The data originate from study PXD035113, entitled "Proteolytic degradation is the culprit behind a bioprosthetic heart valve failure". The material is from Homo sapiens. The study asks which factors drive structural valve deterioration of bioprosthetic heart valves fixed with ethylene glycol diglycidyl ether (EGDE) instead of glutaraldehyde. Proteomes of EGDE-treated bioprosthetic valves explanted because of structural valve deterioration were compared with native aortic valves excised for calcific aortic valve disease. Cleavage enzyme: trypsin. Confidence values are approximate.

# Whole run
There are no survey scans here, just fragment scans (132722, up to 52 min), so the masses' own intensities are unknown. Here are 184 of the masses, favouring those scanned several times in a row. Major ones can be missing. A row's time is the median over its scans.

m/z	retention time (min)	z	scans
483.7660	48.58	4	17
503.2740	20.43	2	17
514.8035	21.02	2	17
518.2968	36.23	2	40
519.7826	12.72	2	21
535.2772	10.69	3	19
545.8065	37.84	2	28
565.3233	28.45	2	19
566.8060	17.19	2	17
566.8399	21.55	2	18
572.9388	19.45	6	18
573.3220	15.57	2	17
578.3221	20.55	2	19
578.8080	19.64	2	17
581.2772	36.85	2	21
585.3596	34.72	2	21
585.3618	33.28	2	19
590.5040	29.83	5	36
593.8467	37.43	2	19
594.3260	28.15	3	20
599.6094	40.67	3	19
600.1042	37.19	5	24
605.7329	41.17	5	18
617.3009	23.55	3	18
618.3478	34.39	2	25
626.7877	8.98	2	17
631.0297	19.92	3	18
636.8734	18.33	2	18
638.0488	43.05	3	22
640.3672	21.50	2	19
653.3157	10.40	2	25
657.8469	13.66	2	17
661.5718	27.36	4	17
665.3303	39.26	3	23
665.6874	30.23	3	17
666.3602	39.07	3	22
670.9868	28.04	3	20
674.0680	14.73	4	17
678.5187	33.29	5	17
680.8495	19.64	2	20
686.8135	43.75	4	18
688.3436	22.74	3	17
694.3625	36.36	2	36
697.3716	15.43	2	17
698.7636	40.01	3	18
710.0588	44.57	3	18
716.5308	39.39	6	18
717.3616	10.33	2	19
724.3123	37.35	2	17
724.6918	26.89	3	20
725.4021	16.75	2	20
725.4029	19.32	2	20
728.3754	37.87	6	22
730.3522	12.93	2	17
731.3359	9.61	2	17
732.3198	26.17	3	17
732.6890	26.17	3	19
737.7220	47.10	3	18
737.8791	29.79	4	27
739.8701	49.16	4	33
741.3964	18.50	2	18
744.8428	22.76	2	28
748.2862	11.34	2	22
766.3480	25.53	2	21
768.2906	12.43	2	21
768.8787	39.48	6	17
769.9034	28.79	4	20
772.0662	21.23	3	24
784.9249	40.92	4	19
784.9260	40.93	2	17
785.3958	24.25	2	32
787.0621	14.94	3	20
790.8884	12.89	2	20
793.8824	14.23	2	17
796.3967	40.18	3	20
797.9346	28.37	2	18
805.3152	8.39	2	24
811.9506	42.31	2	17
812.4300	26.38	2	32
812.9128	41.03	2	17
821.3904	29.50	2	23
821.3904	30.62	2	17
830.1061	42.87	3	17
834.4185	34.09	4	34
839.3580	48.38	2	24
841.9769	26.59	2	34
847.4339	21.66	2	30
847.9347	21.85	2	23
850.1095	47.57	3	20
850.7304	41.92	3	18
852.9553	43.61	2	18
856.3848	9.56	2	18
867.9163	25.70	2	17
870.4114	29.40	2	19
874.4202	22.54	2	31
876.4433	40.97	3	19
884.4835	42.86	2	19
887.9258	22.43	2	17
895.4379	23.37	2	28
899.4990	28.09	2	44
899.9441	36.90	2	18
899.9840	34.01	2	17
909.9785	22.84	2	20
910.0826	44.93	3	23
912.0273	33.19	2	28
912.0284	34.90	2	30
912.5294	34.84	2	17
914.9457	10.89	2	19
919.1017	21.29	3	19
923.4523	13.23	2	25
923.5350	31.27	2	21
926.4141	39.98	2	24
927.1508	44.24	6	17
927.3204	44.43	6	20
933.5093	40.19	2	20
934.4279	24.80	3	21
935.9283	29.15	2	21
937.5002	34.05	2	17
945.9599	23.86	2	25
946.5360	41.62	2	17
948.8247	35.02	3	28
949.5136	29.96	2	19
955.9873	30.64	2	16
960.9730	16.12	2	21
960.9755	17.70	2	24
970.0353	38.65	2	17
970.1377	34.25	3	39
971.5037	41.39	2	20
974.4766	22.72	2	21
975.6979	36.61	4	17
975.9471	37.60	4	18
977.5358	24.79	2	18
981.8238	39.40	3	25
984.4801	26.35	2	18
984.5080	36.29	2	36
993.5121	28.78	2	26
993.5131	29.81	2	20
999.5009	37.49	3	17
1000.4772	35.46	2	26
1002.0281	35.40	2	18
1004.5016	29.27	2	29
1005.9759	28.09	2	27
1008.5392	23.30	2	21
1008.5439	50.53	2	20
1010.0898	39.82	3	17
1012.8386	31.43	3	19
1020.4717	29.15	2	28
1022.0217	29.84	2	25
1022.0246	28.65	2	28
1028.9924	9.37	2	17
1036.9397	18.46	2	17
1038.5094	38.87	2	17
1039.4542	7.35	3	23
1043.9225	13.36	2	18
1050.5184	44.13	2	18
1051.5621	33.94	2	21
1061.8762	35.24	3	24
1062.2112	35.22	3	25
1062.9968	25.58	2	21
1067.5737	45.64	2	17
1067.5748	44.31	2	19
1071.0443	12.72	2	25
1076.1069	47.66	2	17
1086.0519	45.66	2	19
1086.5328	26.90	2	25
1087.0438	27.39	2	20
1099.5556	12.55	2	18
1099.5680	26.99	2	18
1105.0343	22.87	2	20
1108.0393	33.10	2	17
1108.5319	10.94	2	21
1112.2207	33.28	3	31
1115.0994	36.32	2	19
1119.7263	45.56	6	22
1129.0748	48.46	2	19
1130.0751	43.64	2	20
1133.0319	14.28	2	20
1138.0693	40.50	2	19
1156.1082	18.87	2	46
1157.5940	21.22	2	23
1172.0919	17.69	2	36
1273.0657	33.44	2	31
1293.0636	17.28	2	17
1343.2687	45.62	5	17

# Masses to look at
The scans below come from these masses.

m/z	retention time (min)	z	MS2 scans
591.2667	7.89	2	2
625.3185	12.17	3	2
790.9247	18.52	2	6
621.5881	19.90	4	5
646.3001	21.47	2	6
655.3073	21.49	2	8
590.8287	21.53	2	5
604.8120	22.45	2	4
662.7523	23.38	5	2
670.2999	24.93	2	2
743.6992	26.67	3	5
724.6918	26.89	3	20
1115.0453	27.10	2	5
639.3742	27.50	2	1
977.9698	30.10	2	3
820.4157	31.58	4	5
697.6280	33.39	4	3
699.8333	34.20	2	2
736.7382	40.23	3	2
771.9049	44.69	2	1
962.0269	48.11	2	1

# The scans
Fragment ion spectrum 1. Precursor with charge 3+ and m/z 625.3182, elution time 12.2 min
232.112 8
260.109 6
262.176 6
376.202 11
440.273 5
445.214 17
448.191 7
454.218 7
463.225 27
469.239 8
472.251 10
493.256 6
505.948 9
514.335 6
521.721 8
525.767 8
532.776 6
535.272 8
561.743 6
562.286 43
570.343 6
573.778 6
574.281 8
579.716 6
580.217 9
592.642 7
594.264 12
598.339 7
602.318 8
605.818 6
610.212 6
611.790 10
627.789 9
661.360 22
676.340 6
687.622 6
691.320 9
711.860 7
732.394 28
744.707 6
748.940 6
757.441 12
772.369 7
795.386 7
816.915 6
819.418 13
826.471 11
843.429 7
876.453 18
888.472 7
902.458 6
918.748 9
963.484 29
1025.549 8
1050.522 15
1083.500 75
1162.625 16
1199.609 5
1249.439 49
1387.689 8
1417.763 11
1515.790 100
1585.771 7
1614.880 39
Leading candidate: C[+57.0215]VVPGQAHAQVTWHKR - doubtful
Peak annotations: 232.112: a2; 260.109: b2; 440.273: y3; 574.281: b11 2+; 826.471: y6; 1025.549: y8; 1162.625: y9; 1515.790: y13; 1614.880: y14

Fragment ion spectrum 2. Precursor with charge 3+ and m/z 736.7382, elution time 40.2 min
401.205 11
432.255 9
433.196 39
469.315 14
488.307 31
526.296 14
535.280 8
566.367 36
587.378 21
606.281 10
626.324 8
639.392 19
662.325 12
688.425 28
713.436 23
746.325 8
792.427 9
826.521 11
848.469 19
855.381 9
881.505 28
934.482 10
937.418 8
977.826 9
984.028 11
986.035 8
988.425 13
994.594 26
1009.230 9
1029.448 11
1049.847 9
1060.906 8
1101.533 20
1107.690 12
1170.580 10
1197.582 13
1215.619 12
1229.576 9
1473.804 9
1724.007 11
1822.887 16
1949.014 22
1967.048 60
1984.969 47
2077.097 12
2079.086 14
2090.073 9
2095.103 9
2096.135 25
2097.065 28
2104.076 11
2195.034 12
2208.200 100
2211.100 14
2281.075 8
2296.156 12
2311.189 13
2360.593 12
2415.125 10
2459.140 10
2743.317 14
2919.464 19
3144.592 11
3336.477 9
Leading candidate: IQDEENKMLLLEILHEIK - confident
Peak annotations: 432.255: y7-H2O 2+; 526.296: y4; 639.392: y5; 881.505: y7; 984.028: y16 2+; 988.425: b8; 994.594: y8; 1101.533: b9; 1107.690: y9; 1197.582: b10-NH3; 1949.014: b16; 1967.048: y16; 2077.097: y17-H2O; 2095.103: y17; 2208.200: precursor
Probable co-eluting peptide: WVM[+15.9949]VPMMSLHHLTIPYFRDEELSC[+57.0215]TVVELK/5 at m/z 736.17, with 488.307: y4; 587.378: y5; 688.425: y6; 1984.969: y16

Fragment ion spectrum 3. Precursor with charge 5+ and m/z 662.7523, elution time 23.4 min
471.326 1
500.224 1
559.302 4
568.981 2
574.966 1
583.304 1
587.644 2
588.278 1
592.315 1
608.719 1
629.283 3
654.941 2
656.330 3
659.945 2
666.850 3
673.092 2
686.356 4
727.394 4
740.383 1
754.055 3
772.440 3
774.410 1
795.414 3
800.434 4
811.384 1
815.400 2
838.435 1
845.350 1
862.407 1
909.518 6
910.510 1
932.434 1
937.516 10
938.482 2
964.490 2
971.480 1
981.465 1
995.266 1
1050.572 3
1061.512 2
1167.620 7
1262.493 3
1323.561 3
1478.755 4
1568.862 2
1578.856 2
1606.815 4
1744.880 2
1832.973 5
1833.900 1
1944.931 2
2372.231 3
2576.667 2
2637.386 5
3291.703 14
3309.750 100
Leading candidate: FSRPAQLHIGFQALHQFC[+57.0215]AQHGRPPRPR - fairly confident
Peak annotations: 559.302: b5; 727.394: b13 2+; 754.055: y19 3+; 800.434: b7; 937.516: b8; 964.490: y16 2+; 1050.572: b9; 1061.512: b18-NH3 2+; 1478.755: y12; 1606.815: y13

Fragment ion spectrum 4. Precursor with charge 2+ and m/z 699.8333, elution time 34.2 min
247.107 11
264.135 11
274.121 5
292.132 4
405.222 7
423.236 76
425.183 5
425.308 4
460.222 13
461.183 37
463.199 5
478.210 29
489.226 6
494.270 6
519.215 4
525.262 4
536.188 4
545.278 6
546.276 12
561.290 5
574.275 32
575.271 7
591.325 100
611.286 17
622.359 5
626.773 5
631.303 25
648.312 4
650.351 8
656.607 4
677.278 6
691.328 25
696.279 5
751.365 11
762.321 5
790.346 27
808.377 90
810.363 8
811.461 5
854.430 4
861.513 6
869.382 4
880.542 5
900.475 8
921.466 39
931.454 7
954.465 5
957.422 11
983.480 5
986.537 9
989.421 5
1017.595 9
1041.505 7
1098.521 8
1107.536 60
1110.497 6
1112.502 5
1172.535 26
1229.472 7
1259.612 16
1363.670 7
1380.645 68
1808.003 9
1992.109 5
Leading candidate: QYWLGC[+57.0215]PAPGHL - confident
Peak annotations: 264.135: a2; 274.121: b2-H2O; 292.132: b2; 405.222: y4-H2O; 423.236: y4; 461.183: b3-NH3; 478.210: b3; 494.270: y5; 574.275: b4-NH3; 591.325: y6; 648.312: b5; 691.328: precursor-NH3 2+; 751.365: y7; 790.346: b6-H2O; 808.377: y8; 921.466: y9; 1107.536: y10; 1112.502: b10-H2O

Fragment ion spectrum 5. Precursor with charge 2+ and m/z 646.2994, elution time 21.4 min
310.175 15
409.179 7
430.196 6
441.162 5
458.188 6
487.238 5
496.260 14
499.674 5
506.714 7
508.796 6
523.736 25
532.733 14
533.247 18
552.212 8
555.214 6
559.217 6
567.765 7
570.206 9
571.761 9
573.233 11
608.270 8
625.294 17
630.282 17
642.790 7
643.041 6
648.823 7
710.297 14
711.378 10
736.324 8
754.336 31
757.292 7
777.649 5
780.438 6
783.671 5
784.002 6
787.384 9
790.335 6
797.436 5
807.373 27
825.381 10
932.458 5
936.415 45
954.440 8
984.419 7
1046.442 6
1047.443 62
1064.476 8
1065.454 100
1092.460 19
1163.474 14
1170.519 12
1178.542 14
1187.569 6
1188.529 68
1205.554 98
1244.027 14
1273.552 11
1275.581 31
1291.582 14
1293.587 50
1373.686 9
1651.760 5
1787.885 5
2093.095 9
Leading candidate: unassigned

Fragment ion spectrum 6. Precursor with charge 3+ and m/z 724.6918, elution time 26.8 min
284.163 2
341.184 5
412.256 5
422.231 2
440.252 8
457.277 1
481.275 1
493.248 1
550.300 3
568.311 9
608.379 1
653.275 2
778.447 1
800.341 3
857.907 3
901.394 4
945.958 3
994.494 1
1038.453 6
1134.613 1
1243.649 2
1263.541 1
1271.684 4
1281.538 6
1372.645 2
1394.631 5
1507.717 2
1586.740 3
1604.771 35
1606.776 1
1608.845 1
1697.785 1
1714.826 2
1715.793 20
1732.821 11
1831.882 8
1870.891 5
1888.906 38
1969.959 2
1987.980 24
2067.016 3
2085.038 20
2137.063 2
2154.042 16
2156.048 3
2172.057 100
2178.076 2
Leading candidate: SPVGVQPILNEHTFC[+57.0215]AGMSK - confident
Peak annotations: 284.163: b3; 341.184: b4; 412.256: a5; 440.252: b5; 481.275: int(PVGVQ); 493.248: y5; 550.300: b6-H2O; 568.311: b6; 653.275: y6; 778.447: b8; 800.341: y7; 857.907: y15-H2O 2+; 901.394: y8; 994.494: y18 2+; 1038.453: y9; 1134.613: b11; 1263.541: y11-H2O; 1271.684: b12; 1281.538: y11; 1394.631: y12; 1507.717: y13; 1586.740: y14-H2O; 1604.771: y14; 1714.826: y15-H2O; 1715.793: y15-NH3; 1732.821: y15; 1831.882: y16; 1870.891: y17-H2O; 1888.906: y17; 1969.959: y18-H2O; 1987.980: y18; 2067.016: y19-H2O; 2085.038: y19; 2172.057: precursor

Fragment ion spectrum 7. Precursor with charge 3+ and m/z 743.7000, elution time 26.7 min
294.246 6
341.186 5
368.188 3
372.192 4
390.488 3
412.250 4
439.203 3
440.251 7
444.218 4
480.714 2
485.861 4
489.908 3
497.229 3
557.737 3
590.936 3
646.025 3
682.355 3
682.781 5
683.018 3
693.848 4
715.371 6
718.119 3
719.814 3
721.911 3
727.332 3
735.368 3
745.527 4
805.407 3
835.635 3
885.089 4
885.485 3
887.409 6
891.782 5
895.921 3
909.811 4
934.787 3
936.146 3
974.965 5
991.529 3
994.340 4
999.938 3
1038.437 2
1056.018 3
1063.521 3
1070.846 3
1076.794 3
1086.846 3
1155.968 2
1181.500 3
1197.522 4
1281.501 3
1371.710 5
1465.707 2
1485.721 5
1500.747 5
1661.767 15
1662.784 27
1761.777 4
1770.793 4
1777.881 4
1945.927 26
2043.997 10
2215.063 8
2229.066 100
Leading candidate: SPVGVQPILNE[+57.0215]HTFC[+57.0215]AGMSK - doubtful / SPVGVQPILNEH[+57.0215]TFC[+57.0215]AGMSK - doubtful
Too few site-determining ions to place the modification firmly.
Peak annotations, assuming the first: 341.186: b4; 440.251: b5; 715.371: b13 2+; 895.921: b16-NH3 2+; 1038.437: y9; 1661.767: y14; 1662.784: y14 M+1; 1945.927: y17; 2229.066: precursor

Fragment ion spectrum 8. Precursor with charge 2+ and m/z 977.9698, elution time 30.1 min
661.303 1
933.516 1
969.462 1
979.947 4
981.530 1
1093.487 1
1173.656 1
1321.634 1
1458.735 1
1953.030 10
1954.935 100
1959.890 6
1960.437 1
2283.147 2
Leading candidate: TFTFHADIC[+57.0215]TLSEKER - tentative
Peak annotations: 969.462: precursor-NH3 2+; 1093.487: b9; 1321.634: y11; 1954.935: precursor

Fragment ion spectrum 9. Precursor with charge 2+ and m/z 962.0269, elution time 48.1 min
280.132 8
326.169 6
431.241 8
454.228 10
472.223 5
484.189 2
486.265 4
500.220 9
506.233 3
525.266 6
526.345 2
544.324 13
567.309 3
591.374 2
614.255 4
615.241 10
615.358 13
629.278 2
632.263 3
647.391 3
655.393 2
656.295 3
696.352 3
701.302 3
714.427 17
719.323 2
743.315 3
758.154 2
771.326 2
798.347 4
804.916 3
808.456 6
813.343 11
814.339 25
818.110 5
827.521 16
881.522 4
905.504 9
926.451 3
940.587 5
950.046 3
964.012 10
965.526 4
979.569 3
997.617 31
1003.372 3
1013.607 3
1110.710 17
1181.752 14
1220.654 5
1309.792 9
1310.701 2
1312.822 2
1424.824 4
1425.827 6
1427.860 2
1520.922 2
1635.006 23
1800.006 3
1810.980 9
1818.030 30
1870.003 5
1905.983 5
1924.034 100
Leading candidate: [+57.0215]-AC[+57.0215]PLDQAIGLLVAIFHK - leaning
Peak annotations: 326.169: int(PLD); 431.241: y3; 454.228: int(PLDQ); 525.266: int(PLDQA); 544.324: y4; 591.374: y11 2+; 614.255: b5; 615.358: y5; 655.393: y12 2+; 714.427: y6; 813.343: b7; 827.521: y7; 926.451: b8; 940.587: y8; 997.617: y9; 1110.710: y10; 1181.752: y11; 1309.792: y12; 1424.824: y13; 1425.827: y13 M+1

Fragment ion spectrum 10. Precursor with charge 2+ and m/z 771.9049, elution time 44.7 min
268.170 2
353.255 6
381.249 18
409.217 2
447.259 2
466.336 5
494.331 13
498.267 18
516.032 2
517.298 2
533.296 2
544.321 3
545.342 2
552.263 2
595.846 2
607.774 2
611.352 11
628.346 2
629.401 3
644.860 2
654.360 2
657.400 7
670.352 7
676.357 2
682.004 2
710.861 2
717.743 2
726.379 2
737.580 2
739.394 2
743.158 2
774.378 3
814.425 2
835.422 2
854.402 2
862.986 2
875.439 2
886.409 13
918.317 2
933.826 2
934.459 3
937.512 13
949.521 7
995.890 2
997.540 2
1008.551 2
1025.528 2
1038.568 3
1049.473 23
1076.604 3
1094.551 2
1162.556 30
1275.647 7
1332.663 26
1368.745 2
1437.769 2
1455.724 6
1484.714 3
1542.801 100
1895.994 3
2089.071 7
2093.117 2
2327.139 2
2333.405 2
Leading candidate: PIGLLYC[+57.0215]DLPEPR - confident
Peak annotations: 353.255: a4; 381.249: b4; 447.259: int(GLLY); 466.336: a5; 494.331: b5; 498.267: y4; 611.352: y5; 629.401: a6; 657.400: b6; 726.379: y6; 886.409: y7; 1049.473: y8; 1162.556: y9; 1275.647: y10; 1332.663: y11; 1542.801: precursor

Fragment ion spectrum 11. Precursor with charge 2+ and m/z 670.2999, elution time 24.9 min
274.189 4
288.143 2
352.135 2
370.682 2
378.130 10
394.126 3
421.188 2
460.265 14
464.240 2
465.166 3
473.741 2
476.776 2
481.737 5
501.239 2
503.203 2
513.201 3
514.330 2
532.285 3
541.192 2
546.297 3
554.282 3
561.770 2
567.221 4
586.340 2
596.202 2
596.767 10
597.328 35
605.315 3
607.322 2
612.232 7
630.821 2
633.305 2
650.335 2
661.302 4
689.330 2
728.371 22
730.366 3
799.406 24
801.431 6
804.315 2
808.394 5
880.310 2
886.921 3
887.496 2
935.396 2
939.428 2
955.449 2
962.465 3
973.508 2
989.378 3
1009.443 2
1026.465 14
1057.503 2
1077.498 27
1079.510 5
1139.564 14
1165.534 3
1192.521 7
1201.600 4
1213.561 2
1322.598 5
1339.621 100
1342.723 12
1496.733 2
Leading candidate: FDDYAMHWVR - confident
Peak annotations: 274.189: y2; 378.130: b3; 394.126: int(DDY); 460.265: y3; 465.166: int(DDYA); 481.737: y7 2+; 513.201: a4; 541.192: b4; 596.767: y9 2+; 597.328: y4; 612.232: b5; 661.302: precursor-H2O 2+; 728.371: y5; 799.406: y6; 962.465: y7; 1077.498: y8; 1192.521: y9

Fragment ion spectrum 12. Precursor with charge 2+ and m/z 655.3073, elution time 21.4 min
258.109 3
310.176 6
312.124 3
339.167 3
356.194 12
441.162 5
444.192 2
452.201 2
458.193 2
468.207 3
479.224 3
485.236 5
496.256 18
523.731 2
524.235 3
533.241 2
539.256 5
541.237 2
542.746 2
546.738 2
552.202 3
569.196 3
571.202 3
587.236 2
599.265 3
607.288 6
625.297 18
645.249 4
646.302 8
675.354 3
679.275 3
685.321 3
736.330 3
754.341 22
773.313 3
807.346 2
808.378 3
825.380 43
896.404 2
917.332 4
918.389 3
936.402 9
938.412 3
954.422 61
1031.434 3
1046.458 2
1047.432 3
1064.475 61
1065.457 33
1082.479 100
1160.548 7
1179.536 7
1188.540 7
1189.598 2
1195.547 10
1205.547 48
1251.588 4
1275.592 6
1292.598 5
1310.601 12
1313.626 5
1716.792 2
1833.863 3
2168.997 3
Leading candidate: NLQEAEEWYK - confident
Peak annotations: 258.109: int(QE); 310.176: y2; 339.167: b3-NH3; 356.194: b3; 468.207: b4-NH3; 479.224: y3-NH3; 485.236: b4; 496.256: y3; 607.288: y4-H2O; 625.297: y4; 646.302: precursor-H2O 2+; 685.321: b6; 736.330: y5-H2O; 754.341: y5; 825.380: y6; 936.402: y7-H2O; 954.422: y7; 1064.475: y8-H2O; 1065.457: y8-NH3; 1082.479: y8

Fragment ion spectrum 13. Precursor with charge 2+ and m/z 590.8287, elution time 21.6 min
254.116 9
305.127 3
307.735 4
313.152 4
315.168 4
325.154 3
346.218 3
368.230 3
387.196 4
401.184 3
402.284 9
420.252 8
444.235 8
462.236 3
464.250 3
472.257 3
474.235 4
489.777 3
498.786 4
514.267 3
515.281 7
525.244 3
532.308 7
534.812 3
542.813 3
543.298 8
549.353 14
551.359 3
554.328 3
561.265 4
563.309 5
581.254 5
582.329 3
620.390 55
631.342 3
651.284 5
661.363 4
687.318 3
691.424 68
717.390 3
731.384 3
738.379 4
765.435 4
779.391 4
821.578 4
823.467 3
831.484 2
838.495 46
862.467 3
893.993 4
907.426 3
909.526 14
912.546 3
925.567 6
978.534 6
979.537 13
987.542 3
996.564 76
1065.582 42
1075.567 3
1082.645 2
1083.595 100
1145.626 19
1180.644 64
Leading candidate: PSSAFAAFVKR - confident
Peak annotations: 254.116: b3-H2O; 325.154: b4-H2O; 346.218: y6 2+; 402.284: y3; 489.777: y9-H2O 2+; 498.786: y9 2+; 549.353: y4; 561.265: b6; 620.390: y5; 691.424: y6; 838.495: y7; 909.526: y8; 979.537: y9-NH3; 996.564: y9; 1065.582: y10-H2O; 1083.595: y10; 1180.644: precursor

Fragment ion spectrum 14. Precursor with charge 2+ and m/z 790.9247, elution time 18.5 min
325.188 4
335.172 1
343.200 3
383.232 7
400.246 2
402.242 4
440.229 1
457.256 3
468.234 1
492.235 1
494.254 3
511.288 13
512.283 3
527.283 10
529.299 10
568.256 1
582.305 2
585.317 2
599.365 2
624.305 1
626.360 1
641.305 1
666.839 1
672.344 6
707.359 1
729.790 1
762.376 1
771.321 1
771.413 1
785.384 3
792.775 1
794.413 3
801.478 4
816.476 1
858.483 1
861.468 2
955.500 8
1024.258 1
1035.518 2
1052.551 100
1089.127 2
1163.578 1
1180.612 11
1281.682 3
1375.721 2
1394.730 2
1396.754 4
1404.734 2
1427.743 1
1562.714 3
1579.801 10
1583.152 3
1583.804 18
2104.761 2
Leading candidate: SVLTQPPSVSGAPGQR - confident
Peak annotations: 325.188: int(LTQ-H2O); 343.200: int(LTQ); 383.232: b4-H2O; 440.229: y4-NH3; 457.256: y4; 511.288: b5-H2O; 529.299: b5; 585.317: y6; 626.360: b6; 672.344: y7; 771.413: y8; 955.500: y10; 1035.518: y11-NH3; 1052.551: y11; 1163.578: y12-NH3; 1180.612: y12; 1394.730: y14

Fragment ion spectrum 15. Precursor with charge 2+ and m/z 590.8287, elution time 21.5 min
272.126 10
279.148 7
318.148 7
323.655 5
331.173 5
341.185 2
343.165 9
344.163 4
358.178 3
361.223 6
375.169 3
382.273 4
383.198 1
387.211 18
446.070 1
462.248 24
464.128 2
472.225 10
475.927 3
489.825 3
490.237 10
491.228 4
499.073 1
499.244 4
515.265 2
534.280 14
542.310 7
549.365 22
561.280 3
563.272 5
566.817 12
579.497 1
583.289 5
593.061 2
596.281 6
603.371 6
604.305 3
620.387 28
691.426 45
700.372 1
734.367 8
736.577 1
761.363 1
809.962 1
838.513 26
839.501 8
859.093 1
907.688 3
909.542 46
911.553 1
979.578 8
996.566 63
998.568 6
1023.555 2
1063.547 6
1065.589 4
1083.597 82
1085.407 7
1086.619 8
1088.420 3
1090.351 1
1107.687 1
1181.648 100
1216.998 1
Same precursor as scan 13 and at about the same time. Recurring here: scan 13's y4, y5, y6, y7, y8, y9 and y10.
Leading candidate: PSSAFAAFVKR - confident
Peak annotations: 272.126: b3; 343.165: b4; 472.225: b5-H2O; 490.237: b5; 542.310: y10 2+; 549.365: y4; 561.280: b6; 603.371: y5-NH3; 620.387: y5; 691.426: y6; 761.363: b8-H2O; 838.513: y7; 909.542: y8; 996.566: y9; 1065.589: y10-H2O; 1083.597: y10

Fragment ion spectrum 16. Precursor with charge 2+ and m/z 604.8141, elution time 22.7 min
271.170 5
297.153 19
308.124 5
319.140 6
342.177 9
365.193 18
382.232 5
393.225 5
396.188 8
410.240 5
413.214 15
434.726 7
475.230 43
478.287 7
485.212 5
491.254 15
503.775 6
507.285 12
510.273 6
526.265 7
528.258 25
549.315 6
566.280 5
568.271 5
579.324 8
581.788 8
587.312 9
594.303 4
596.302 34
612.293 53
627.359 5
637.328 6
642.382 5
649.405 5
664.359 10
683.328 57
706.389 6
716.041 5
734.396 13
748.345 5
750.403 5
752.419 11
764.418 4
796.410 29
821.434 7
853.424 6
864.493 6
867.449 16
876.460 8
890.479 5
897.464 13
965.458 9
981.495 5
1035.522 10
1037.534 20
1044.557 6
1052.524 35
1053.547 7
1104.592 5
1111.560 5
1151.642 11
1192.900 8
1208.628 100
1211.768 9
Leading candidate: GVANALAHRYH - fairly confident
Peak annotations: 319.140: y2; 342.177: b4; 396.188: b5-NH3; 413.214: b5; 475.230: y3; 478.287: int(LAHR); 491.254: y8 2+; 528.258: int(AHRY); 579.324: b7-H2O; 596.302: precursor-NH3 2+; 612.293: y4; 683.328: y5; 706.389: a8; 734.396: b8; 796.410: y6; 867.449: y7; 890.479: b9; 981.495: y8; 1035.522: y9-NH3; 1052.524: y9; 1053.547: b10

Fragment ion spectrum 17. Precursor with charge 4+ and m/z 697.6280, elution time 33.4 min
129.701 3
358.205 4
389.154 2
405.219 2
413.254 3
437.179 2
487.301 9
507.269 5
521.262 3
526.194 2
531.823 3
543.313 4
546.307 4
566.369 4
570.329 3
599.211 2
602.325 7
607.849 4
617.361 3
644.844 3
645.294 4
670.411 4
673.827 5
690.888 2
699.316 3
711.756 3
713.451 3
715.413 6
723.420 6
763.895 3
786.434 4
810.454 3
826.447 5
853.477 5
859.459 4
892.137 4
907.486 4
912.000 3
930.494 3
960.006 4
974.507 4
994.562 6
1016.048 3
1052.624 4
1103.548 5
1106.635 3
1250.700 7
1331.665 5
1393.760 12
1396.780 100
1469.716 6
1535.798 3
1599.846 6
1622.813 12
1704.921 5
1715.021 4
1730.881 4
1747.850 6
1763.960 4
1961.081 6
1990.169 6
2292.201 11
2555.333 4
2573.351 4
Leading candidate: ITPGKPYILT[-18.0106]VPGHLDEMQLDIQAR - doubtful
Peak annotations: 358.205: y6 2+; 487.301: y4; 570.329: int(PYILT[-18.0106]); 602.325: y5; 715.413: y6; 826.447: y7-NH3; 853.477: b8-NH3; 892.137: y24 3+; 907.486: b17 2+; 974.507: y8; 1016.048: y18 2+; 1103.548: y9; 1331.665: y11; 1622.813: y14; 2555.333: y23-H2O; 2573.351: y23

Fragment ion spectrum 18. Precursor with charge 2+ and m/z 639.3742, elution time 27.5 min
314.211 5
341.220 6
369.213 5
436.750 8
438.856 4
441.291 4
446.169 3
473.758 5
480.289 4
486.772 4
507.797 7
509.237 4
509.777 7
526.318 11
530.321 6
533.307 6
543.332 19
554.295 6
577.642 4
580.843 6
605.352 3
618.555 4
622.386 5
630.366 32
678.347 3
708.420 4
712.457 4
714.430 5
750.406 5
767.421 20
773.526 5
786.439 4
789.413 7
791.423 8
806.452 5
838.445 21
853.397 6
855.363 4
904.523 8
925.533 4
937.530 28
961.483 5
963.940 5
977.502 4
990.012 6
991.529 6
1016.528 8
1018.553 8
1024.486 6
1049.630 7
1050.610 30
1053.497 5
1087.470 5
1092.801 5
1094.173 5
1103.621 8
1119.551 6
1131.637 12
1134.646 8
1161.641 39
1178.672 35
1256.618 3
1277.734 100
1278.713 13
Leading candidate: VQLVAHSPWLK - confident
Peak annotations: 341.220: b3; 509.777: b9 2+; 543.332: y4; 630.366: y5; 767.421: y6; 937.530: y8; 1018.553: b9; 1050.610: y9; 1131.637: b10; 1161.641: y10-NH3; 1178.672: y10

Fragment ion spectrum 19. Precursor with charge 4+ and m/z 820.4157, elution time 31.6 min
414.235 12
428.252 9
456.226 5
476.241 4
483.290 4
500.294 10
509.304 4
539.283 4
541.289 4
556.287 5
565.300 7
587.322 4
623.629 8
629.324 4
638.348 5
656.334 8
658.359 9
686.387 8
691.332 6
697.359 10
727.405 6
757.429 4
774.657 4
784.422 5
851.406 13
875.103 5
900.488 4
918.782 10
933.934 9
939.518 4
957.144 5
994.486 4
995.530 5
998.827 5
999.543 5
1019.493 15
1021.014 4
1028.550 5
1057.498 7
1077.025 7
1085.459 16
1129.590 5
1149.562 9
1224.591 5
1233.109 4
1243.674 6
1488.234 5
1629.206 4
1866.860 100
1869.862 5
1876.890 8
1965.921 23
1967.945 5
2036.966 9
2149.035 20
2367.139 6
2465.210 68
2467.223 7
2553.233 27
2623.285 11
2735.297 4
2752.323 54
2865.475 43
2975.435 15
Leading candidate: VSVQLEASPAFLAVPVEKEQAPHC[+57.0215]IC[+57.0215]AN[+0.9840]GR - leaning
Peak annotations: 414.235: b4; 428.252: int(SVQL); 509.304: b5-H2O; 638.348: b6-H2O; 727.405: b7; 875.103: y24 3+; 933.934: y16 2+; 1085.459: y9; 1129.590: b11; 1224.591: y22-NH3 2+; 1233.109: y22 2+; 1488.234: y27-H2O 2+; 1866.860: y16; 1965.921: y17; 2036.966: y18; 2465.210: y22; 2623.285: y24; 2735.297: y25-NH3; 2752.323: y25; 2975.435: y27-H2O

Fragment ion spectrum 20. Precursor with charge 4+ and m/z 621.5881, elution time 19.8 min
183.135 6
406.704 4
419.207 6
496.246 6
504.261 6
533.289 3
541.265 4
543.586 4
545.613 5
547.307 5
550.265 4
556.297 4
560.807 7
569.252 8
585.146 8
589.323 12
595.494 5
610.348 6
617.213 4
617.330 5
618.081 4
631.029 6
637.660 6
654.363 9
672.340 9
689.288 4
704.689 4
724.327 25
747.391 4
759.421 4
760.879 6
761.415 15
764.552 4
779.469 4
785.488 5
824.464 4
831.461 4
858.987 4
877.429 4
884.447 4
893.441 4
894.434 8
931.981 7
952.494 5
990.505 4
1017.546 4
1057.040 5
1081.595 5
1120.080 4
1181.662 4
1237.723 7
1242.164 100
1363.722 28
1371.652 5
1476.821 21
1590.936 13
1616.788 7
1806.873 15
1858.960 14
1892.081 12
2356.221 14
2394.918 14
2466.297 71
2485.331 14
Leading candidate: KAEEEHLGILGPQLHADVGDKVK - fairly confident
Peak annotations: 419.207: b7 2+; 504.261: b9 2+; 560.807: b10 2+; 569.252: b5-H2O; 589.323: b11 2+; 617.330: precursor-NH3 4+; 724.327: b6; 831.461: y8; 894.434: b8; 990.505: b9-NH3; 1081.595: y10; 1242.164: precursor 2+; 1363.722: y13; 1476.821: y14

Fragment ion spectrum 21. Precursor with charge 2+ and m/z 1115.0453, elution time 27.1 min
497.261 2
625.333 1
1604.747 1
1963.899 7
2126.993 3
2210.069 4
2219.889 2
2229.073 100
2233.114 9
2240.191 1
Leading candidate: [+57.0215]-SPVGVQPILNEHTFC[+57.0215]AGMSK - doubtful
Peak annotations: 625.333: b6; 1604.747: y14; 2229.073: precursor

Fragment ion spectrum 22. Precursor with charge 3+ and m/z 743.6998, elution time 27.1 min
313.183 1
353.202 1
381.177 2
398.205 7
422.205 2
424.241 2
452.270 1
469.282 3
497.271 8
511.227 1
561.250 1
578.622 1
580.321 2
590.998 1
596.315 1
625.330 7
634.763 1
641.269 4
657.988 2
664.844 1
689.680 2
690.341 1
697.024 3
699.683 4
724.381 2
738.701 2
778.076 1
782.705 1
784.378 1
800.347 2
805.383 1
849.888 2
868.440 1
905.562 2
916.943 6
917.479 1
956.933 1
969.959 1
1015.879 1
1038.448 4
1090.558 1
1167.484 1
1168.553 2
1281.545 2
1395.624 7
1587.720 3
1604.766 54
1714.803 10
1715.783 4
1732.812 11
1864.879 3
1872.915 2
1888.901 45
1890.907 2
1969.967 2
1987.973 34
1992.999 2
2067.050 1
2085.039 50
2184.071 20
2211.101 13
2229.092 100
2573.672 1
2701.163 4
Compared with scan 6, the neutral mass is about 57.02 Da heavier. The peaks in common include that scan's y7, y9, y11, y14, y15, y17, y18 and y19. Moved by the same mass: scan 6's b4 to 398.205, b5 to 497.271, b6 to 625.330.
Leading candidate: [+57.0215]-SPVGVQPILNEHTFC[+57.0215]AGMSK - leaning
Peak annotations: 313.183: a3; 398.205: b4; 422.205: y4; 497.271: b5; 625.330: b6; 641.269: y11 2+; 664.844: b12 2+; 800.347: y7; 1038.448: y9; 1167.484: y10; 1281.545: y11; 1587.720: y14-NH3; 1604.766: y14; 1714.803: y15-H2O; 1715.783: y15-NH3; 1732.812: y15; 1864.879: b17; 1888.901: y17; 1969.967: y18-H2O; 1987.973: y18; 2067.050: y19-H2O; 2085.039: y19

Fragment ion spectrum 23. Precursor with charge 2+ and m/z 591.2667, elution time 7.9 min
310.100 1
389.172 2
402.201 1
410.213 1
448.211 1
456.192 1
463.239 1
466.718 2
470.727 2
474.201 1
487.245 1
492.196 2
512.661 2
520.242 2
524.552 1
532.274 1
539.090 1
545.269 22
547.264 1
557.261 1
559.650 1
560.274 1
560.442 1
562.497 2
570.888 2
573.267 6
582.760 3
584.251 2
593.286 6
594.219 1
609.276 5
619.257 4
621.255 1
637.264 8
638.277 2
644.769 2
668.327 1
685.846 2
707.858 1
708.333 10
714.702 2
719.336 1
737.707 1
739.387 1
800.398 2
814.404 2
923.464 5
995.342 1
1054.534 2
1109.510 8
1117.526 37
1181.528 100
Leading candidate: [-17.0265]-QM[+15.9949]SKYPSGER - fairly confident
Peak annotations: 448.211: y4; 456.192: b4-H2O; 474.201: b4; 545.269: y5; 573.267: b5-CH4SO; 582.760: precursor-NH3 2+; 619.257: b5-H2O; 637.264: b5; 708.333: y6; 923.464: y8; 1181.528: precursor

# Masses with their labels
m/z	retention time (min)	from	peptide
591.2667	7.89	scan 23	[-17.0265]-QM[+15.9949]SKYPSGER
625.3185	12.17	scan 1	C[+57.0215]VVPGQAHAQVTWHKR (only a guess)
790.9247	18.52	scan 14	SVLTQPPSVSGAPGQR
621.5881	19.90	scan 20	KAEEEHLGILGPQLHADVGDKVK
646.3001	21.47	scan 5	not assigned
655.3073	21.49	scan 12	NLQEAEEWYK
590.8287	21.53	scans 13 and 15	PSSAFAAFVKR
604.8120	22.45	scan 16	GVANALAHRYH
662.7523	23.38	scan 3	FSRPAQLHIGFQALHQFC[+57.0215]AQHGRPPRPR
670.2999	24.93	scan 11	FDDYAMHWVR
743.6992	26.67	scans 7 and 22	[+57.0215]-SPVGVQPILNEHTFC[+57.0215]AGMSK (uncertain)
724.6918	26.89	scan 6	SPVGVQPILNEHTFC[+57.0215]AGMSK
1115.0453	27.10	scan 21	[+57.0215]-SPVGVQPILNEHTFC[+57.0215]AGMSK (only a guess)
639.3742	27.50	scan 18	VQLVAHSPWLK
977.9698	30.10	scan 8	TFTFHADIC[+57.0215]TLSEKER (uncertain)
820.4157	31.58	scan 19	VSVQLEASPAFLAVPVEKEQAPHC[+57.0215]IC[+57.0215]AN[+0.9840]GR (uncertain)
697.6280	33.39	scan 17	ITPGKPYILT[-18.0106]VPGHLDEMQLDIQAR (only a guess)
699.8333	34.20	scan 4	QYWLGC[+57.0215]PAPGHL
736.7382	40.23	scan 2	IQDEENKMLLLEILHEIK
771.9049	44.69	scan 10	PIGLLYC[+57.0215]DLPEPR
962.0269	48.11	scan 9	[+57.0215]-AC[+57.0215]PLDQAIGLLVAIFHK (uncertain)